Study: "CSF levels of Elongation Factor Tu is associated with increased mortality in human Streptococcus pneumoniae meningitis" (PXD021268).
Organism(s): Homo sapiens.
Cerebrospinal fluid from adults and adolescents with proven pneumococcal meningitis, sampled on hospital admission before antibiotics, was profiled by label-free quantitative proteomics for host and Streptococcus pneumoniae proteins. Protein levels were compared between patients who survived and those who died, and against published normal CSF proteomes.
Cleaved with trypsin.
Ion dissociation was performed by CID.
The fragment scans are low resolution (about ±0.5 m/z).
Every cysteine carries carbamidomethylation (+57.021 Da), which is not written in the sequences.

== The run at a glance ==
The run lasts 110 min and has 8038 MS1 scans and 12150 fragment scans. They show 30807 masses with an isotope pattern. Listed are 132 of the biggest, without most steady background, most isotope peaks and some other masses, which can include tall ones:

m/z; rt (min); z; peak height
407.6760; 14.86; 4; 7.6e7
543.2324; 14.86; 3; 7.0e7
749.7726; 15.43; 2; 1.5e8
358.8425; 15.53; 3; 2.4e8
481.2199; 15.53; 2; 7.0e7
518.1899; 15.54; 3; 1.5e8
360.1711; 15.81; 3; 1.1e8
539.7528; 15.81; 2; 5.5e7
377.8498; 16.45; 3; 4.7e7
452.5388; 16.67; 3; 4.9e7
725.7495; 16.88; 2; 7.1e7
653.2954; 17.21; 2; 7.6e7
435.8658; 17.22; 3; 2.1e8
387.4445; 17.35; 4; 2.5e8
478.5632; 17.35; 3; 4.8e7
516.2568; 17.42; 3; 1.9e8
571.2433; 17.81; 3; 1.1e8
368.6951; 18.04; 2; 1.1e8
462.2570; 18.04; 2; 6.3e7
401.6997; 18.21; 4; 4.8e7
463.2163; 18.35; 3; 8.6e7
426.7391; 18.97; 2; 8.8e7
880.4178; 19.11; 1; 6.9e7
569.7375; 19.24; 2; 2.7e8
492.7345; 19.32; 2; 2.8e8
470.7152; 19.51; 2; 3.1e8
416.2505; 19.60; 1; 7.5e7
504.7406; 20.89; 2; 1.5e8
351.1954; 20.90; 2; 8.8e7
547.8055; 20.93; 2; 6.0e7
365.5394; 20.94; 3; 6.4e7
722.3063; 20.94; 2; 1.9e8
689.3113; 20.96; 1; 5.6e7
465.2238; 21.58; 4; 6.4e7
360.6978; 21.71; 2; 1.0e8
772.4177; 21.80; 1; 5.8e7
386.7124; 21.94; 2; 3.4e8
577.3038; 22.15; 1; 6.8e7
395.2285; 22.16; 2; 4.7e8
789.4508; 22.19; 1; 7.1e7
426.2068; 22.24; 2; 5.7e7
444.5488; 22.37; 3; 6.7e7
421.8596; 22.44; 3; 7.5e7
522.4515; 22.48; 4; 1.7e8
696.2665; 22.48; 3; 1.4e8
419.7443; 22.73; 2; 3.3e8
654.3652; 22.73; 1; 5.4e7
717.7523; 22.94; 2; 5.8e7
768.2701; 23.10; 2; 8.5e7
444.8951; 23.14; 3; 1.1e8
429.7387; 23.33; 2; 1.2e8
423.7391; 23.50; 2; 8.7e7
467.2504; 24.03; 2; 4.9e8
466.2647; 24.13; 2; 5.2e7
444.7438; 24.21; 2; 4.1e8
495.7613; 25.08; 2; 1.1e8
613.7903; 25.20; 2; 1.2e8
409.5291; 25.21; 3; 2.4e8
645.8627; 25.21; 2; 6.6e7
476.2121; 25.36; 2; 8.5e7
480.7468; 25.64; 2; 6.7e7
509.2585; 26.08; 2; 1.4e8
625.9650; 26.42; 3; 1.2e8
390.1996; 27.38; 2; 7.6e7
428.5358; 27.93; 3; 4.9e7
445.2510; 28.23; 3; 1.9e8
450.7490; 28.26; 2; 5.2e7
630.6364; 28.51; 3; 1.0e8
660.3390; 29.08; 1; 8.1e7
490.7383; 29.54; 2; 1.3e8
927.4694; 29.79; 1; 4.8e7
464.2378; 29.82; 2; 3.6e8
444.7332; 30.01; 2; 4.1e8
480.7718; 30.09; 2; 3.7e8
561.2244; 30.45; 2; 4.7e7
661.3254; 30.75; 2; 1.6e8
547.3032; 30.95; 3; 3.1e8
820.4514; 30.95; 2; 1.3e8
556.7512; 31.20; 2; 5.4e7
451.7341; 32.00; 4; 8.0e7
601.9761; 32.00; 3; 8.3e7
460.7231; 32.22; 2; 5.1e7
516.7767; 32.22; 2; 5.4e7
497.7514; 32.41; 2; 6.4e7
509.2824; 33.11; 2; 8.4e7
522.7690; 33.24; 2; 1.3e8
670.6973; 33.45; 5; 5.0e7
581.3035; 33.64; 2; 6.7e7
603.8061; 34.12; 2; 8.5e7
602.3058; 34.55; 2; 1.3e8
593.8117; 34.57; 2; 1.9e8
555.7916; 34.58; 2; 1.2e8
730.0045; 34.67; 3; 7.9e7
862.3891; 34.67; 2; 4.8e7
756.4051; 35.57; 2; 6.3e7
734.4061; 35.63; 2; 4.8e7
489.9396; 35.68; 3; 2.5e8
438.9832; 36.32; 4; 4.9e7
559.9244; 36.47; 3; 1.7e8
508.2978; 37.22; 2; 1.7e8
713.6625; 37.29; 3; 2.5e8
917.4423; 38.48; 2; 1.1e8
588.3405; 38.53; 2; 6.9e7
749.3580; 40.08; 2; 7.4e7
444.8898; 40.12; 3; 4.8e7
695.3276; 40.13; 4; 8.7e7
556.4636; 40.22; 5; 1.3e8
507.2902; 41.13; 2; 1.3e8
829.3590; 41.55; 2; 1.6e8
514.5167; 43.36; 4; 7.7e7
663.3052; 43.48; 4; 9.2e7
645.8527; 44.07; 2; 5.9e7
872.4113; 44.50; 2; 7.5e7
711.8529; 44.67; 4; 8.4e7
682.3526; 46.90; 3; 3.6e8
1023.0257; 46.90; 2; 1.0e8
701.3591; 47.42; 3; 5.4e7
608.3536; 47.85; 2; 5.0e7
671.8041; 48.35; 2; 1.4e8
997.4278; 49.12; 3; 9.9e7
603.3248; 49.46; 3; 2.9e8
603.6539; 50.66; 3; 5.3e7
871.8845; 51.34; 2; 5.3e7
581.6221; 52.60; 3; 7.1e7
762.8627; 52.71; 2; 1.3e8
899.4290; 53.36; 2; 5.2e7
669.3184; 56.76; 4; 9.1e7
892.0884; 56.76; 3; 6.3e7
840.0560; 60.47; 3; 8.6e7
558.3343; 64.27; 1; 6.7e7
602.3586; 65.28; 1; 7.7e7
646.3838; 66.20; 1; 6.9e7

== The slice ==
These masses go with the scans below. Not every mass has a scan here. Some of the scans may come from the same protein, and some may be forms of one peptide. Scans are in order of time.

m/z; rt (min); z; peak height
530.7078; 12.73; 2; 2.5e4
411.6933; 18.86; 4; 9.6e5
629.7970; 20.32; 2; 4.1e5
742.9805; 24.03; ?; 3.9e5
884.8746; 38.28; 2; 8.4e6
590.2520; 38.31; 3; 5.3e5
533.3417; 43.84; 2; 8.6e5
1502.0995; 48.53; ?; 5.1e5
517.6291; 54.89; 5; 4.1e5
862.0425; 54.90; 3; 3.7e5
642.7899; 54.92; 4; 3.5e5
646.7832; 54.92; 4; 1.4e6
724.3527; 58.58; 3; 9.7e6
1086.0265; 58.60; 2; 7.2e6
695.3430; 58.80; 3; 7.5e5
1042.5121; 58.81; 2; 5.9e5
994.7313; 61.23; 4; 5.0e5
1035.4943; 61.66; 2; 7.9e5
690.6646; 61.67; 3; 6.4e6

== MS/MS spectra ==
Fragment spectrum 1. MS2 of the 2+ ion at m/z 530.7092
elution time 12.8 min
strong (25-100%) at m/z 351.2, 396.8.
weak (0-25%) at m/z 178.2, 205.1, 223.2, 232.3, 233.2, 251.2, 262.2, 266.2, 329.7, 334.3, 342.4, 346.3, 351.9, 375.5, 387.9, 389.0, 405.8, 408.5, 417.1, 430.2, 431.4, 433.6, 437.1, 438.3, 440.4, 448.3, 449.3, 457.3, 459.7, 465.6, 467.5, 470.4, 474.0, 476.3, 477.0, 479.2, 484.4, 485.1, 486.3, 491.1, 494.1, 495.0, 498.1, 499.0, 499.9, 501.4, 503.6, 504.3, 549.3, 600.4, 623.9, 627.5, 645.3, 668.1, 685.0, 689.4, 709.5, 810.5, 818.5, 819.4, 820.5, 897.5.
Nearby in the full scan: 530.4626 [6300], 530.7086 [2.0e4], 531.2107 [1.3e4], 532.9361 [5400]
Ions assigned:
232.3: y2 +GR
448.3: y4 +SE
549.3: y5 +T
709.5: y6 +C
810.5: y7 +T
405.8: y7^2
897.5: y8 +S
251.2: b2 +YS
431.4: y4-NH3
396.8: y7-H2O^2
334.3: b3-H2O
223.2: a2
449.3: y4+i
Shortlist:
- YSTCTSEGR	0.99
Source protein: Matrix metalloproteinase-9 (MMP9, P14780)

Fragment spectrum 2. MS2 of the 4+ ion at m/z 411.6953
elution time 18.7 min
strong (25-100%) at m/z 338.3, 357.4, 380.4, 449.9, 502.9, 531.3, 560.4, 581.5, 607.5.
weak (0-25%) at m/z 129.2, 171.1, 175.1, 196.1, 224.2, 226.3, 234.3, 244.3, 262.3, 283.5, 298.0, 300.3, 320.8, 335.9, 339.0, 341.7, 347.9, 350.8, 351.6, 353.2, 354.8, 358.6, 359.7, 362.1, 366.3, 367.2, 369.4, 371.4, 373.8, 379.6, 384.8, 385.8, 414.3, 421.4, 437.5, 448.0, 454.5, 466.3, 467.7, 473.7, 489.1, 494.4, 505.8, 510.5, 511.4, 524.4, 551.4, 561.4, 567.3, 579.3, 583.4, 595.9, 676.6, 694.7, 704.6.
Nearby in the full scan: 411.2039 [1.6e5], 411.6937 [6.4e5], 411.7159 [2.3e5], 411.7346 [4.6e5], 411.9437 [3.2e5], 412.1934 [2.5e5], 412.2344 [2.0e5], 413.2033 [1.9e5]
Ions assigned: none made
Shortlist: unknown

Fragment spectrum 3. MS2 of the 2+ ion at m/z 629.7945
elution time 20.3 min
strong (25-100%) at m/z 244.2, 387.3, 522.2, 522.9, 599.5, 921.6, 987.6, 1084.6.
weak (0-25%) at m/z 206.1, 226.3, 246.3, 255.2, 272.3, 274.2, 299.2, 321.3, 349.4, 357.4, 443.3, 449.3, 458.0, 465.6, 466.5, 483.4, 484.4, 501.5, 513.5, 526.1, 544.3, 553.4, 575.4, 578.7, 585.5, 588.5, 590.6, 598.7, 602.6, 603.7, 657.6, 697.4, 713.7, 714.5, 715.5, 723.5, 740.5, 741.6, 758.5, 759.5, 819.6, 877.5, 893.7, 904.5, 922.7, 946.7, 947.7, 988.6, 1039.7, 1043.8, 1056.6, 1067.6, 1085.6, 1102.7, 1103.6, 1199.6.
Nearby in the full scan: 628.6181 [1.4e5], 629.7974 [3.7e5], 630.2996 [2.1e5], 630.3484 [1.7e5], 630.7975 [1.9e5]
Ions assigned:
501.5: y3 +YYR
602.6: y4 +T
715.5: y5 +L
987.6: y8 +GNT
1102.7: y9 +D
272.3: b2 +RD
443.3: b4 +GN
544.3: b5 +T
657.6: b6 +L
758.5: b7 +T
921.6: b8 +Y
1084.6: b9 +Y
483.4: y3-H2O
484.4: y3-NH3
697.4: y5-H2O
349.4: y5-H2O^2
255.2: b2-NH3
740.5: b7-H2O
904.5: b8-NH3
1067.6: b9-NH3
244.2: a2
1056.6: a9
759.5: b7+i
922.7: b8+i
988.6: y8+i
1103.6: y9+i
Shortlist:
- RDGNTLTYYR	0.99
Source protein: Complement component C9 (C9, P02748)

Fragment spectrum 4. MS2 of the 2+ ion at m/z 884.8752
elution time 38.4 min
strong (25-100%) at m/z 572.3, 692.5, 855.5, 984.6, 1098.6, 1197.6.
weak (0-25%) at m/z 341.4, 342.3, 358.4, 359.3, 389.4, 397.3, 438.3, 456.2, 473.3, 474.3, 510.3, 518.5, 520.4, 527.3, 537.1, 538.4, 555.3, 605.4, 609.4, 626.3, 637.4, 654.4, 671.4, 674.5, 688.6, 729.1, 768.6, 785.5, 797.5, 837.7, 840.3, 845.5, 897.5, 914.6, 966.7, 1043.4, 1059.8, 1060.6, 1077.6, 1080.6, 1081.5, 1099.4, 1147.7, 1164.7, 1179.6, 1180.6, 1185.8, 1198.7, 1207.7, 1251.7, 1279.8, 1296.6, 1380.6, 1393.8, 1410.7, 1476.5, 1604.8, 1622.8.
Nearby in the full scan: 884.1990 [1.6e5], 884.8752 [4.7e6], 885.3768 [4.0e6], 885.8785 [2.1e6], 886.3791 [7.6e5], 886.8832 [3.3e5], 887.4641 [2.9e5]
Ions assigned:
389.4: y3 +LEK
518.5: y4 +E
605.4: y5 +S
692.5: y6 +S
855.5: y7 +Y
984.6: y8 +E
1098.6: y9 +N
1197.6: y10 +V
1296.6: y11 +V
1410.7: y12 +N
359.3: b3 +DNE
473.3: b4 +N
572.3: b5 +V
671.4: b6 +V
785.5: b7 +N
914.6: b8 +E
1077.6: b9 +Y
1164.7: b10 +S
1251.7: b11 +S
1380.6: b12 +E
1622.8: b14 +LE
674.5: y6-H2O
1080.6: y9-H2O
1081.5: y9-NH3
1179.6: y10-H2O
1180.6: y10-NH3
1393.8: y12-NH3
456.2: b4-NH3
555.3: b5-NH3
654.4: b6-NH3
897.5: b8-NH3
1060.6: b9-NH3
1147.7: b10-NH3
1604.8: b14-H2O
1099.4: y9+i
1198.7: y10+i
Shortlist:
- DNENVVNEYSSELEK	0.99
Source protein: Fibrinogen beta chain (FGB, P02675)

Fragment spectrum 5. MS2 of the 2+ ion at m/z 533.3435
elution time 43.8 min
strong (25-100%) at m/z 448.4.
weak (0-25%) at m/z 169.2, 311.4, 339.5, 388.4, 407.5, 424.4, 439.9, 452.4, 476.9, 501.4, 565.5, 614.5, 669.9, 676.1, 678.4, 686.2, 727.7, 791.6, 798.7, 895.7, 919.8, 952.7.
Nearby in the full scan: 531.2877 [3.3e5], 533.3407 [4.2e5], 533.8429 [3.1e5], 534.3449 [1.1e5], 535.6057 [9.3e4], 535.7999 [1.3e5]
Ions assigned:
388.4: y3 +LQK
501.4: y4 +L
614.5: y5 +L
727.7: y6 +L
798.7: y7 +A
895.7: y8 +P
448.4: y8^2
952.7: y9 +G
476.9: y9^2
339.5: b4
452.4: b5 +L
565.5: b6 +L
678.4: b7 +L
791.6: b8 +L
919.8: b9 +Q
311.4: a4
424.4: a5
Shortlist:
- LGPALLLLQK	0.99
Source protein: Matrix metalloproteinase-9 (MMP9, P14780)

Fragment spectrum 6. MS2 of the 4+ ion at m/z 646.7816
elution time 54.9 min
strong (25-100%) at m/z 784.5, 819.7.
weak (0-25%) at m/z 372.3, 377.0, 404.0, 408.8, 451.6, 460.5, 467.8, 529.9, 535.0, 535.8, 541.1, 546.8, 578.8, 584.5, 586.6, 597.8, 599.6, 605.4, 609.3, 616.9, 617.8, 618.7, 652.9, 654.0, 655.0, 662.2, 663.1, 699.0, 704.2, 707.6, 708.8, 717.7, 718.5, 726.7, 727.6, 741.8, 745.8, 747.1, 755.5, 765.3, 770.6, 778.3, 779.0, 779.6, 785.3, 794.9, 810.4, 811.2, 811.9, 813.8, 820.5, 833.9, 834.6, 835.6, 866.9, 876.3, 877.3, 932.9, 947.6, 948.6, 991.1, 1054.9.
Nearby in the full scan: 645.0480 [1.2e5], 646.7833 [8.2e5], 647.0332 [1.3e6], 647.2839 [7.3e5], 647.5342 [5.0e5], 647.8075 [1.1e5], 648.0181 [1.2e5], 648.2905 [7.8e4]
Ions assigned:
617.8: y5
726.7: y12^2
819.7: y13^2 +W
932.9: y15^2 +LI
1054.9: y17^2 +ED
784.5: y20^3 +GGK
834.6: b8
947.6: b9 +I
707.6: b12^2 +WE(+37.95)L
599.6: y5-H2O
460.5: b5-NH3
876.3: y14^2 or b15-H2O^2
618.7: y5+i
835.6: b8+i
948.6: b9+i
Shortlist:
- SM(+15.99)GGKEDLIWELLNQAQEHFGK with a calcium ion in place of two protons (+37.947 Da) (unlocalised)	0.90
Source protein: Serotransferrin (TF, P02787)

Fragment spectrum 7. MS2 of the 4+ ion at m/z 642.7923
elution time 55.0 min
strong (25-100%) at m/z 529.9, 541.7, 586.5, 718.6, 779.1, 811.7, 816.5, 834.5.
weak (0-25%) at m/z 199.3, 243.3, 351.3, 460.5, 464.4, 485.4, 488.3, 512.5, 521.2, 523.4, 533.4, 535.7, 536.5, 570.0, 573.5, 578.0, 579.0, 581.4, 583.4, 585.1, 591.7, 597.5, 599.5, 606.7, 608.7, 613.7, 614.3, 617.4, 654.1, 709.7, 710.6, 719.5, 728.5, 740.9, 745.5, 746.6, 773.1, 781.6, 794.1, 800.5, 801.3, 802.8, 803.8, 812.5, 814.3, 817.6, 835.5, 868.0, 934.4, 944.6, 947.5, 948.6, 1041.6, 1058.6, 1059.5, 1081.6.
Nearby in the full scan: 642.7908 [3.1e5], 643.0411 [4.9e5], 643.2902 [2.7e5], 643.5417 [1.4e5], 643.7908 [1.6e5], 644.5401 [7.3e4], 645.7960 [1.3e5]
Against scan 6, this peptide measures about 15.96 Da lighter. Recurring here: that scan's b8, b9 and y5. Moved by the same mass, divided by the ion's charge: that scan's y12^2 to 718.6, y13^2 to 811.7, y20^3 to 779.1.
Ions assigned:
351.3: y3 +FGK
488.3: y4 +H
617.4: y5 +E
745.5: y6 +Q
816.5: y7 +A
944.6: y8 +Q
1058.6: y9 +N
529.9: y9^2
586.5: y10^2 +L
718.6: y12^2 +E(+21.98)L
811.7: y13^2 +W
541.7: y13^3
779.1: y20^3
834.5: b8
947.5: b9 +I
599.5: y5-H2O
868.0: y14^2 or b15-H2O^2
746.6: y6+i
817.6: y7+i
835.5: b8+i
948.6: b9+i
1059.5: y9+i
Shortlist:
- SM(+15.99)GGKEDLIWELLNQAQEHFGK with a sodium ion in place of a proton (+21.982 Da) (unlocalised)	0.90
Source protein: Serotransferrin (TF, P02787)

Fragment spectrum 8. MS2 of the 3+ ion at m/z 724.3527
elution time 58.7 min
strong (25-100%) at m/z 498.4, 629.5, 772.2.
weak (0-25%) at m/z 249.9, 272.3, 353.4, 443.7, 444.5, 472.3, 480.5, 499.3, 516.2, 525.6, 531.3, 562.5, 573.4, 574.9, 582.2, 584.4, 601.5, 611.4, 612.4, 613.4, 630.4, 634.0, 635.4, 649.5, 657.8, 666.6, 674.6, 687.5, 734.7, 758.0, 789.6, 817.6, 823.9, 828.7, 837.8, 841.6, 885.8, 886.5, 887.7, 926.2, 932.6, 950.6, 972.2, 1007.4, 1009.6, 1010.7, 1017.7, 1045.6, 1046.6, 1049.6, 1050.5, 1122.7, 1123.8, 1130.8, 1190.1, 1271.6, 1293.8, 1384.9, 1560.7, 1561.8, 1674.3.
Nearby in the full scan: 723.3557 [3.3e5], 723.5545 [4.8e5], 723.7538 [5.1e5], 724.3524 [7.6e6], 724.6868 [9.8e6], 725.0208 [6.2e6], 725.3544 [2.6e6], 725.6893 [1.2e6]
Ions assigned:
272.3: y2 +PR
498.4: y4 +PE
249.9: y4^2
611.4: y5 +L
886.5: y7 +CD
1049.6: y8 +Y
525.6: y8^2
772.2: y13^2
885.8: y15^2 +NI
516.2: b5
629.5: b6 +I
1009.6: b10
1122.7: b11 +L
837.8: b15^2
950.6: b17^2 +PE
480.5: y4-H2O
630.4: b6+i
887.7: y7+i
1050.5: y8+i
Shortlist:
- SAGWNIPIGLLYCDLPEPR	0.99
Source protein: Serotransferrin (TF, P02787)

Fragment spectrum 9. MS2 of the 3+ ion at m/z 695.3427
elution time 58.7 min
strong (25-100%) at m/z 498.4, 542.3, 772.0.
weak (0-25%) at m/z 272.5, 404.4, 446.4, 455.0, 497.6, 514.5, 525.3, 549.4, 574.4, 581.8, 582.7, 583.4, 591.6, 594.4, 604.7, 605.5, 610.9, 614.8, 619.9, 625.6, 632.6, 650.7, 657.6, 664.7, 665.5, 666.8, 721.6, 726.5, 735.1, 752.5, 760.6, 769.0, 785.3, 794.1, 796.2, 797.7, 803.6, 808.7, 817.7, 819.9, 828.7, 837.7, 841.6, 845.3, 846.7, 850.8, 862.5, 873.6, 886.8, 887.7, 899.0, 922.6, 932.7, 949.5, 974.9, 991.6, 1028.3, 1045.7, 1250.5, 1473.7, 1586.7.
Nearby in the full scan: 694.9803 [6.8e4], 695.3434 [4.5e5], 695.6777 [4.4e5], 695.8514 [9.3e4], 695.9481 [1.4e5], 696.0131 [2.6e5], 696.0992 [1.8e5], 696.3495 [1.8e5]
Against scan 8, this peptide measures about 87.03 Da lighter. Shared peaks include scan 8's y4, y7 and y13^2. Shifted by that mass, divided by the ion's charge: that scan's b6 to 542.3 (b5 here), b10 to 922.6 (b9 here), b15^2 to 794.1 (b14^2 here).
Ions assigned:
498.4: y4
726.5: y6 +DL
886.8: y7 +C
581.8: y9^2 +LY
772.0: y13^2
828.7: y14^2 +I
542.3: b5
752.5: b7 +PI
922.6: b9 +GL
1473.7: b13
794.1: b14^2 +L
594.4: y5-NH3
525.3: b5-NH3 or y8^2
887.7: y7+i
Shortlist:
- AGWNIPIGLLYCDLPEPR	0.99
Source protein: Serotransferrin (TF, P02787)

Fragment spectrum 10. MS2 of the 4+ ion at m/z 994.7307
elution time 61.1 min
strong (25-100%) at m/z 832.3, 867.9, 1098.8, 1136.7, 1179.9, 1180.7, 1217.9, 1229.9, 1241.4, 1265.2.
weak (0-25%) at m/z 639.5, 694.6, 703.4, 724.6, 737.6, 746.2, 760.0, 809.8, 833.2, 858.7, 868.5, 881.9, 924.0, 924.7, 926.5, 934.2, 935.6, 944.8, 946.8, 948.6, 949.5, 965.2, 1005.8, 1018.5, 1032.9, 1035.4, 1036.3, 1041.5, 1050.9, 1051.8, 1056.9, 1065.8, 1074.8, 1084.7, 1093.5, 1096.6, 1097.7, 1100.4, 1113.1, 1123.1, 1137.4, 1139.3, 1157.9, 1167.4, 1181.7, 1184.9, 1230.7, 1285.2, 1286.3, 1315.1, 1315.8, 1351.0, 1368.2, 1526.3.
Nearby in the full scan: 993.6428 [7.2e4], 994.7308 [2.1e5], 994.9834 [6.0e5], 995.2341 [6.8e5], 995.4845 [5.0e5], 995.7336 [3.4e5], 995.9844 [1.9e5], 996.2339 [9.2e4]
Ions assigned: none made
Shortlist: no reliable match

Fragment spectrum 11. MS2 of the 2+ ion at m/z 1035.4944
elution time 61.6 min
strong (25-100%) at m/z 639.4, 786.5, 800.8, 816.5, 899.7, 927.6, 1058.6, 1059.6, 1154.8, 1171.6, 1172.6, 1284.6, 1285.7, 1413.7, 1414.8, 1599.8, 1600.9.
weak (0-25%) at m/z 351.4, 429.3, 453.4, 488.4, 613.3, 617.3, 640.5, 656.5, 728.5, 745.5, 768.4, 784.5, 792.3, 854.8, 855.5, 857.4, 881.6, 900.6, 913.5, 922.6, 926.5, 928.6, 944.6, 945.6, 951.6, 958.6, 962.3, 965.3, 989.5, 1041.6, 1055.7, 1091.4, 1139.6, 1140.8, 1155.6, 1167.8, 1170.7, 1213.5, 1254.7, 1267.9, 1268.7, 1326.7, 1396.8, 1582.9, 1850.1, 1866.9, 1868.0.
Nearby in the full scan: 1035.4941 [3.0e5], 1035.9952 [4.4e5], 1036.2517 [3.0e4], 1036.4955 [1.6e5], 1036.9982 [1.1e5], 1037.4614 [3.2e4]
Against scan 7, the neutral mass is about 498.17 Da lighter. Recurring here: scan 7's y3, y4, y5, y6, y7, y8 and y9.
Ions assigned:
351.4: y3 +FGK
488.4: y4 +H
617.3: y5 +E
745.5: y6 +Q
816.5: y7 +A
944.6: y8 +Q
1058.6: y9 +N
1171.6: y10 +L
1284.6: y11 +L
1413.7: y12 +E
1599.8: y13 +W
800.8: y13^2
913.5: y15^2 +LI
786.5: b6
899.7: b7 +L
1254.7: b10 +LNQ
1582.9: b13 +AQE
1866.9: b15 +HF
728.5: y6-NH3
1041.6: y9-NH3
1396.8: y12-NH3
453.4: b4-H2O
639.4: b5-H2O
768.4: b6-H2O
881.6: b7-H2O
640.5: b5-H2O+i
900.6: b7+i
1059.6: y9+i
1172.6: y10+i
1285.7: y11+i
1414.8: y12+i
1600.9: y13+i
1868.0: b15+i
Shortlist:
- EDLIWELLNQAQEHFGK	0.99
Source protein: Serotransferrin (TF, P02787)

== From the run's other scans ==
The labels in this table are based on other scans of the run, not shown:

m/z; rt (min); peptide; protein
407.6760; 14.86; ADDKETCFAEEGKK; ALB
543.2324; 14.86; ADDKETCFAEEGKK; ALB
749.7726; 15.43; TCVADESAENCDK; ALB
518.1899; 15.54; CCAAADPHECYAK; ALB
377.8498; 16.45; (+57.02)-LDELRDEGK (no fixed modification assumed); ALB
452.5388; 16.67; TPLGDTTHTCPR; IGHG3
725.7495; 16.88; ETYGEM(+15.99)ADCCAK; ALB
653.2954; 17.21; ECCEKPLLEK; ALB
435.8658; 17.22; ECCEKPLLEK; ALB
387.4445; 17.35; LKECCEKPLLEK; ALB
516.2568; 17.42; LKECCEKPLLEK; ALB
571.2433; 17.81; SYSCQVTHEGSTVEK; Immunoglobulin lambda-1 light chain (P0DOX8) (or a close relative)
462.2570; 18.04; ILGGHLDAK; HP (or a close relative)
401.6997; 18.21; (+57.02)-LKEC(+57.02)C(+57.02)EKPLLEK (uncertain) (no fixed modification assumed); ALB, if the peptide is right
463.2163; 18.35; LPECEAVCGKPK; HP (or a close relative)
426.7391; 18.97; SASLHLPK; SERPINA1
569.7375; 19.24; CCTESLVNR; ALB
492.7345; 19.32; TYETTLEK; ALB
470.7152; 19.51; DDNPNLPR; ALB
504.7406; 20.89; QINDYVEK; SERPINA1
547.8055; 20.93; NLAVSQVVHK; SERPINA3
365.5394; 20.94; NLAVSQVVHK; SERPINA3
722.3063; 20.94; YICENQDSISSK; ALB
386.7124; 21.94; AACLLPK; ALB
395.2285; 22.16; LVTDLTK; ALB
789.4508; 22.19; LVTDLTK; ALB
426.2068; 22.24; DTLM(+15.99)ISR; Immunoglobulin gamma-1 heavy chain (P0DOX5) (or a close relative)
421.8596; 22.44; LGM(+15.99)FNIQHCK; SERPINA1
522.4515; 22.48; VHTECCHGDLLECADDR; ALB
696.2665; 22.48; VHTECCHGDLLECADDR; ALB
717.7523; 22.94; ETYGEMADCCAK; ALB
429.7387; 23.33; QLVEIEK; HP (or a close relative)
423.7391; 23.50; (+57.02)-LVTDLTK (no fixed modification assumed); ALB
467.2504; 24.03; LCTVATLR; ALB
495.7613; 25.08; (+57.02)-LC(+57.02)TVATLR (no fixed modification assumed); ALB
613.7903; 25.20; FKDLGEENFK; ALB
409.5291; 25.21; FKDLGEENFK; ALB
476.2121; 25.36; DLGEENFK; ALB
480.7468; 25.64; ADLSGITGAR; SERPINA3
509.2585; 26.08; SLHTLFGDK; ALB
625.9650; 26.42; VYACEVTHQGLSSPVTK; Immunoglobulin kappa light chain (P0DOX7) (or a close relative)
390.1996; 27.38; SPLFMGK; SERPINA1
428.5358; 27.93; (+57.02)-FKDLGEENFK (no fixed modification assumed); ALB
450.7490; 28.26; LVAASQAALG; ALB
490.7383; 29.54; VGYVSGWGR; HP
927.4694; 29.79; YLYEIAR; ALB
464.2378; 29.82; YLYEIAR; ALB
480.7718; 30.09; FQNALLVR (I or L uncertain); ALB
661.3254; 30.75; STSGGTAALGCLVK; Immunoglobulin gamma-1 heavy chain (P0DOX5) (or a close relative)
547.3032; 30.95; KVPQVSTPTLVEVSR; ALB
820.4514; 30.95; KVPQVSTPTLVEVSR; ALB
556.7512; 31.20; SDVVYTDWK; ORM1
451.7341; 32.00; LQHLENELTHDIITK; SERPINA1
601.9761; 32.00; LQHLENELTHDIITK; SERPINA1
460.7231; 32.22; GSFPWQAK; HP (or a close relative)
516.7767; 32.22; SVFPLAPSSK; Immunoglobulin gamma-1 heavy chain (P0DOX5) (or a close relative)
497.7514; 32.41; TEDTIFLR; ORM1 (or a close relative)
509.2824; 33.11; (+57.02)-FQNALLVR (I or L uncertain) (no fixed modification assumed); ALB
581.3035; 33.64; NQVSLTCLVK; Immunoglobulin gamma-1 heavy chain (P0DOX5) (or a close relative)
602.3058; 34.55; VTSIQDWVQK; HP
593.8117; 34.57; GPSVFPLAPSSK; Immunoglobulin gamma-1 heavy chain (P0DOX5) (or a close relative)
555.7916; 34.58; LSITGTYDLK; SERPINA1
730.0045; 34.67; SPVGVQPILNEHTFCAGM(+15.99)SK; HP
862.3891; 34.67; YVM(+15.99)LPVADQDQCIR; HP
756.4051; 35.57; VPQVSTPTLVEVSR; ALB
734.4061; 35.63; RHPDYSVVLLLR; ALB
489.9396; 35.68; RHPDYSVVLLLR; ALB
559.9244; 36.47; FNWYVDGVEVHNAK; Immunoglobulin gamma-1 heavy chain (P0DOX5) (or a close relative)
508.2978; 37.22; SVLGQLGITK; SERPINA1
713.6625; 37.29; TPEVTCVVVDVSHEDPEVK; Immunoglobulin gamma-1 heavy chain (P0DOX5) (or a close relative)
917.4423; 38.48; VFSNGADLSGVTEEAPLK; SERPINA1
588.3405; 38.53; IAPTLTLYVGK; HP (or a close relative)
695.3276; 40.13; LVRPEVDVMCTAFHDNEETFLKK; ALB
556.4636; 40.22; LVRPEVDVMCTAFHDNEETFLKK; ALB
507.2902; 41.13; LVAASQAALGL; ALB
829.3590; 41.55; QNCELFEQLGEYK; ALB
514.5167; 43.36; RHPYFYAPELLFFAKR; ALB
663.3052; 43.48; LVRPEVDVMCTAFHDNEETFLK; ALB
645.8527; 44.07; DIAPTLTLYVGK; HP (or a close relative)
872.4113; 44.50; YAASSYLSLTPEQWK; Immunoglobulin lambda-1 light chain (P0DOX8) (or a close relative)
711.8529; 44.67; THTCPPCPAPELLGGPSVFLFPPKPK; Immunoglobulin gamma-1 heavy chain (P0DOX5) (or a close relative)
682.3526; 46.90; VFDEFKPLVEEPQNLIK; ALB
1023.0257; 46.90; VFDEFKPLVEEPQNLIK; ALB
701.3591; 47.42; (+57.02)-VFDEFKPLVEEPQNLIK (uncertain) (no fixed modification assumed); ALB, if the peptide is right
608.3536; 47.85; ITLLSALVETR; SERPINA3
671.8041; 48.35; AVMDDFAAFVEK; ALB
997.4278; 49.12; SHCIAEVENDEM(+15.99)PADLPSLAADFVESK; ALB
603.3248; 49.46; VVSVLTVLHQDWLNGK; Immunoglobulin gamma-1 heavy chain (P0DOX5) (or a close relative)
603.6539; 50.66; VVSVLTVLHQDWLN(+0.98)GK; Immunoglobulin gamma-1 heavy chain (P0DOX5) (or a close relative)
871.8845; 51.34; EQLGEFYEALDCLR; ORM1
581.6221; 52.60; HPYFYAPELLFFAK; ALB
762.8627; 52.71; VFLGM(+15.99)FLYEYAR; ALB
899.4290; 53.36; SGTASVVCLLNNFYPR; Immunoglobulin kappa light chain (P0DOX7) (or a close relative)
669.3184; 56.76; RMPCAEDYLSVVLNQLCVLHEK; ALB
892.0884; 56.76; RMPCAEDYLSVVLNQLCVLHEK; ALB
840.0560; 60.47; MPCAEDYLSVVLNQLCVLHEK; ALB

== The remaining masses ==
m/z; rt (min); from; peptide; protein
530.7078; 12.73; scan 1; YSTCTSEGR; MMP9
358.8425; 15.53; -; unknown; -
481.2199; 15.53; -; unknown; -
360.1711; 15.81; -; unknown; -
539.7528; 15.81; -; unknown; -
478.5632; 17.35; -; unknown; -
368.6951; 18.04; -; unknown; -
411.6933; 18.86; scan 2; unknown; -
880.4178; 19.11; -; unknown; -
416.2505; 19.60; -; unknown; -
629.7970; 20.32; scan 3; RDGNTLTYYR; C9
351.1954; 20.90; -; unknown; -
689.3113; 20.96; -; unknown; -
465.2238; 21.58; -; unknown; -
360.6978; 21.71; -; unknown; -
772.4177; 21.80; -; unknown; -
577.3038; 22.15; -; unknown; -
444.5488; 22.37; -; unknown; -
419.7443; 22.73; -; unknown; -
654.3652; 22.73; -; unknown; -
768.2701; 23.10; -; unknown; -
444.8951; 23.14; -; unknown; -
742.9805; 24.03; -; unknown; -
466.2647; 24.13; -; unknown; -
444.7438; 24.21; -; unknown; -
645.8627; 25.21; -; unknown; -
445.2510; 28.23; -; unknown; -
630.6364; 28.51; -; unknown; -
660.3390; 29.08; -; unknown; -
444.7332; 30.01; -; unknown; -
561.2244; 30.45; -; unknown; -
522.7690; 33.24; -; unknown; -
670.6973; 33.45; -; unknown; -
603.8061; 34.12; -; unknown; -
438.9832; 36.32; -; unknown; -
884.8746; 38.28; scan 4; DNENVVNEYSSELEK; FGB
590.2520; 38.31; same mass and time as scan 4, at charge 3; DNENVVNEYSSELEK; FGB
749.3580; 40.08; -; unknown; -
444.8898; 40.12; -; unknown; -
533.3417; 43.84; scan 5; LGPALLLLQK; MMP9
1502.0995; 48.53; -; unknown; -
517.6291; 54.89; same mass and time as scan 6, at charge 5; SM(+15.99)GGKEDLIWELLNQAQEHFGK and a calcium ion in place of two protons (+37.947 Da), position not fixed by the fragments; TF
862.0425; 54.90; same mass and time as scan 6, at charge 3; SM(+15.99)GGKEDLIWELLNQAQEHFGK with a calcium ion in place of two protons (+37.947 Da); the site is not settled; TF
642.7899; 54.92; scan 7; SM(+15.99)GGKEDLIWELLNQAQEHFGK + a sodium ion in place of a proton (+21.982 Da) (site open); TF
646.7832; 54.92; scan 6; SM(+15.99)GGKEDLIWELLNQAQEHFGK with a calcium ion in place of two protons (+37.947 Da) (unlocalised); TF
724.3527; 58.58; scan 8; SAGWNIPIGLLYCDLPEPR; TF
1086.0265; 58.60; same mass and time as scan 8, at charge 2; SAGWNIPIGLLYCDLPEPR; TF
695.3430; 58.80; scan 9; AGWNIPIGLLYCDLPEPR; TF
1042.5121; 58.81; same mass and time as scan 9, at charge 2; AGWNIPIGLLYCDLPEPR; TF
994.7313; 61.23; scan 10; unknown; -
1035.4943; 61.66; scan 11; EDLIWELLNQAQEHFGK; TF
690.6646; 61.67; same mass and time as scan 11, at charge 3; EDLIWELLNQAQEHFGK; TF
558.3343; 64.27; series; probably an ethoxylated polymer, one of a series 44.026 Da apart in neutral mass; -
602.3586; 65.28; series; probably an ethoxylated polymer, one of a series 44.026 Da apart in neutral mass; -
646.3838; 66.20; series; probably an ethoxylated polymer, one of a series 44.026 Da apart in neutral mass; -

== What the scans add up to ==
- Scans 1 and 5: 2 peptides of Matrix metalloproteinase-9 (MMP9, P14780). These scans cover residues 67-76 and 358-366 of its 707 residues.
- Scans 6, 7, 8, 9 and 11: 4 peptides of Serotransferrin (TF, P02787). These scans cover residues 144-162 and 274-295 of its 698 residues.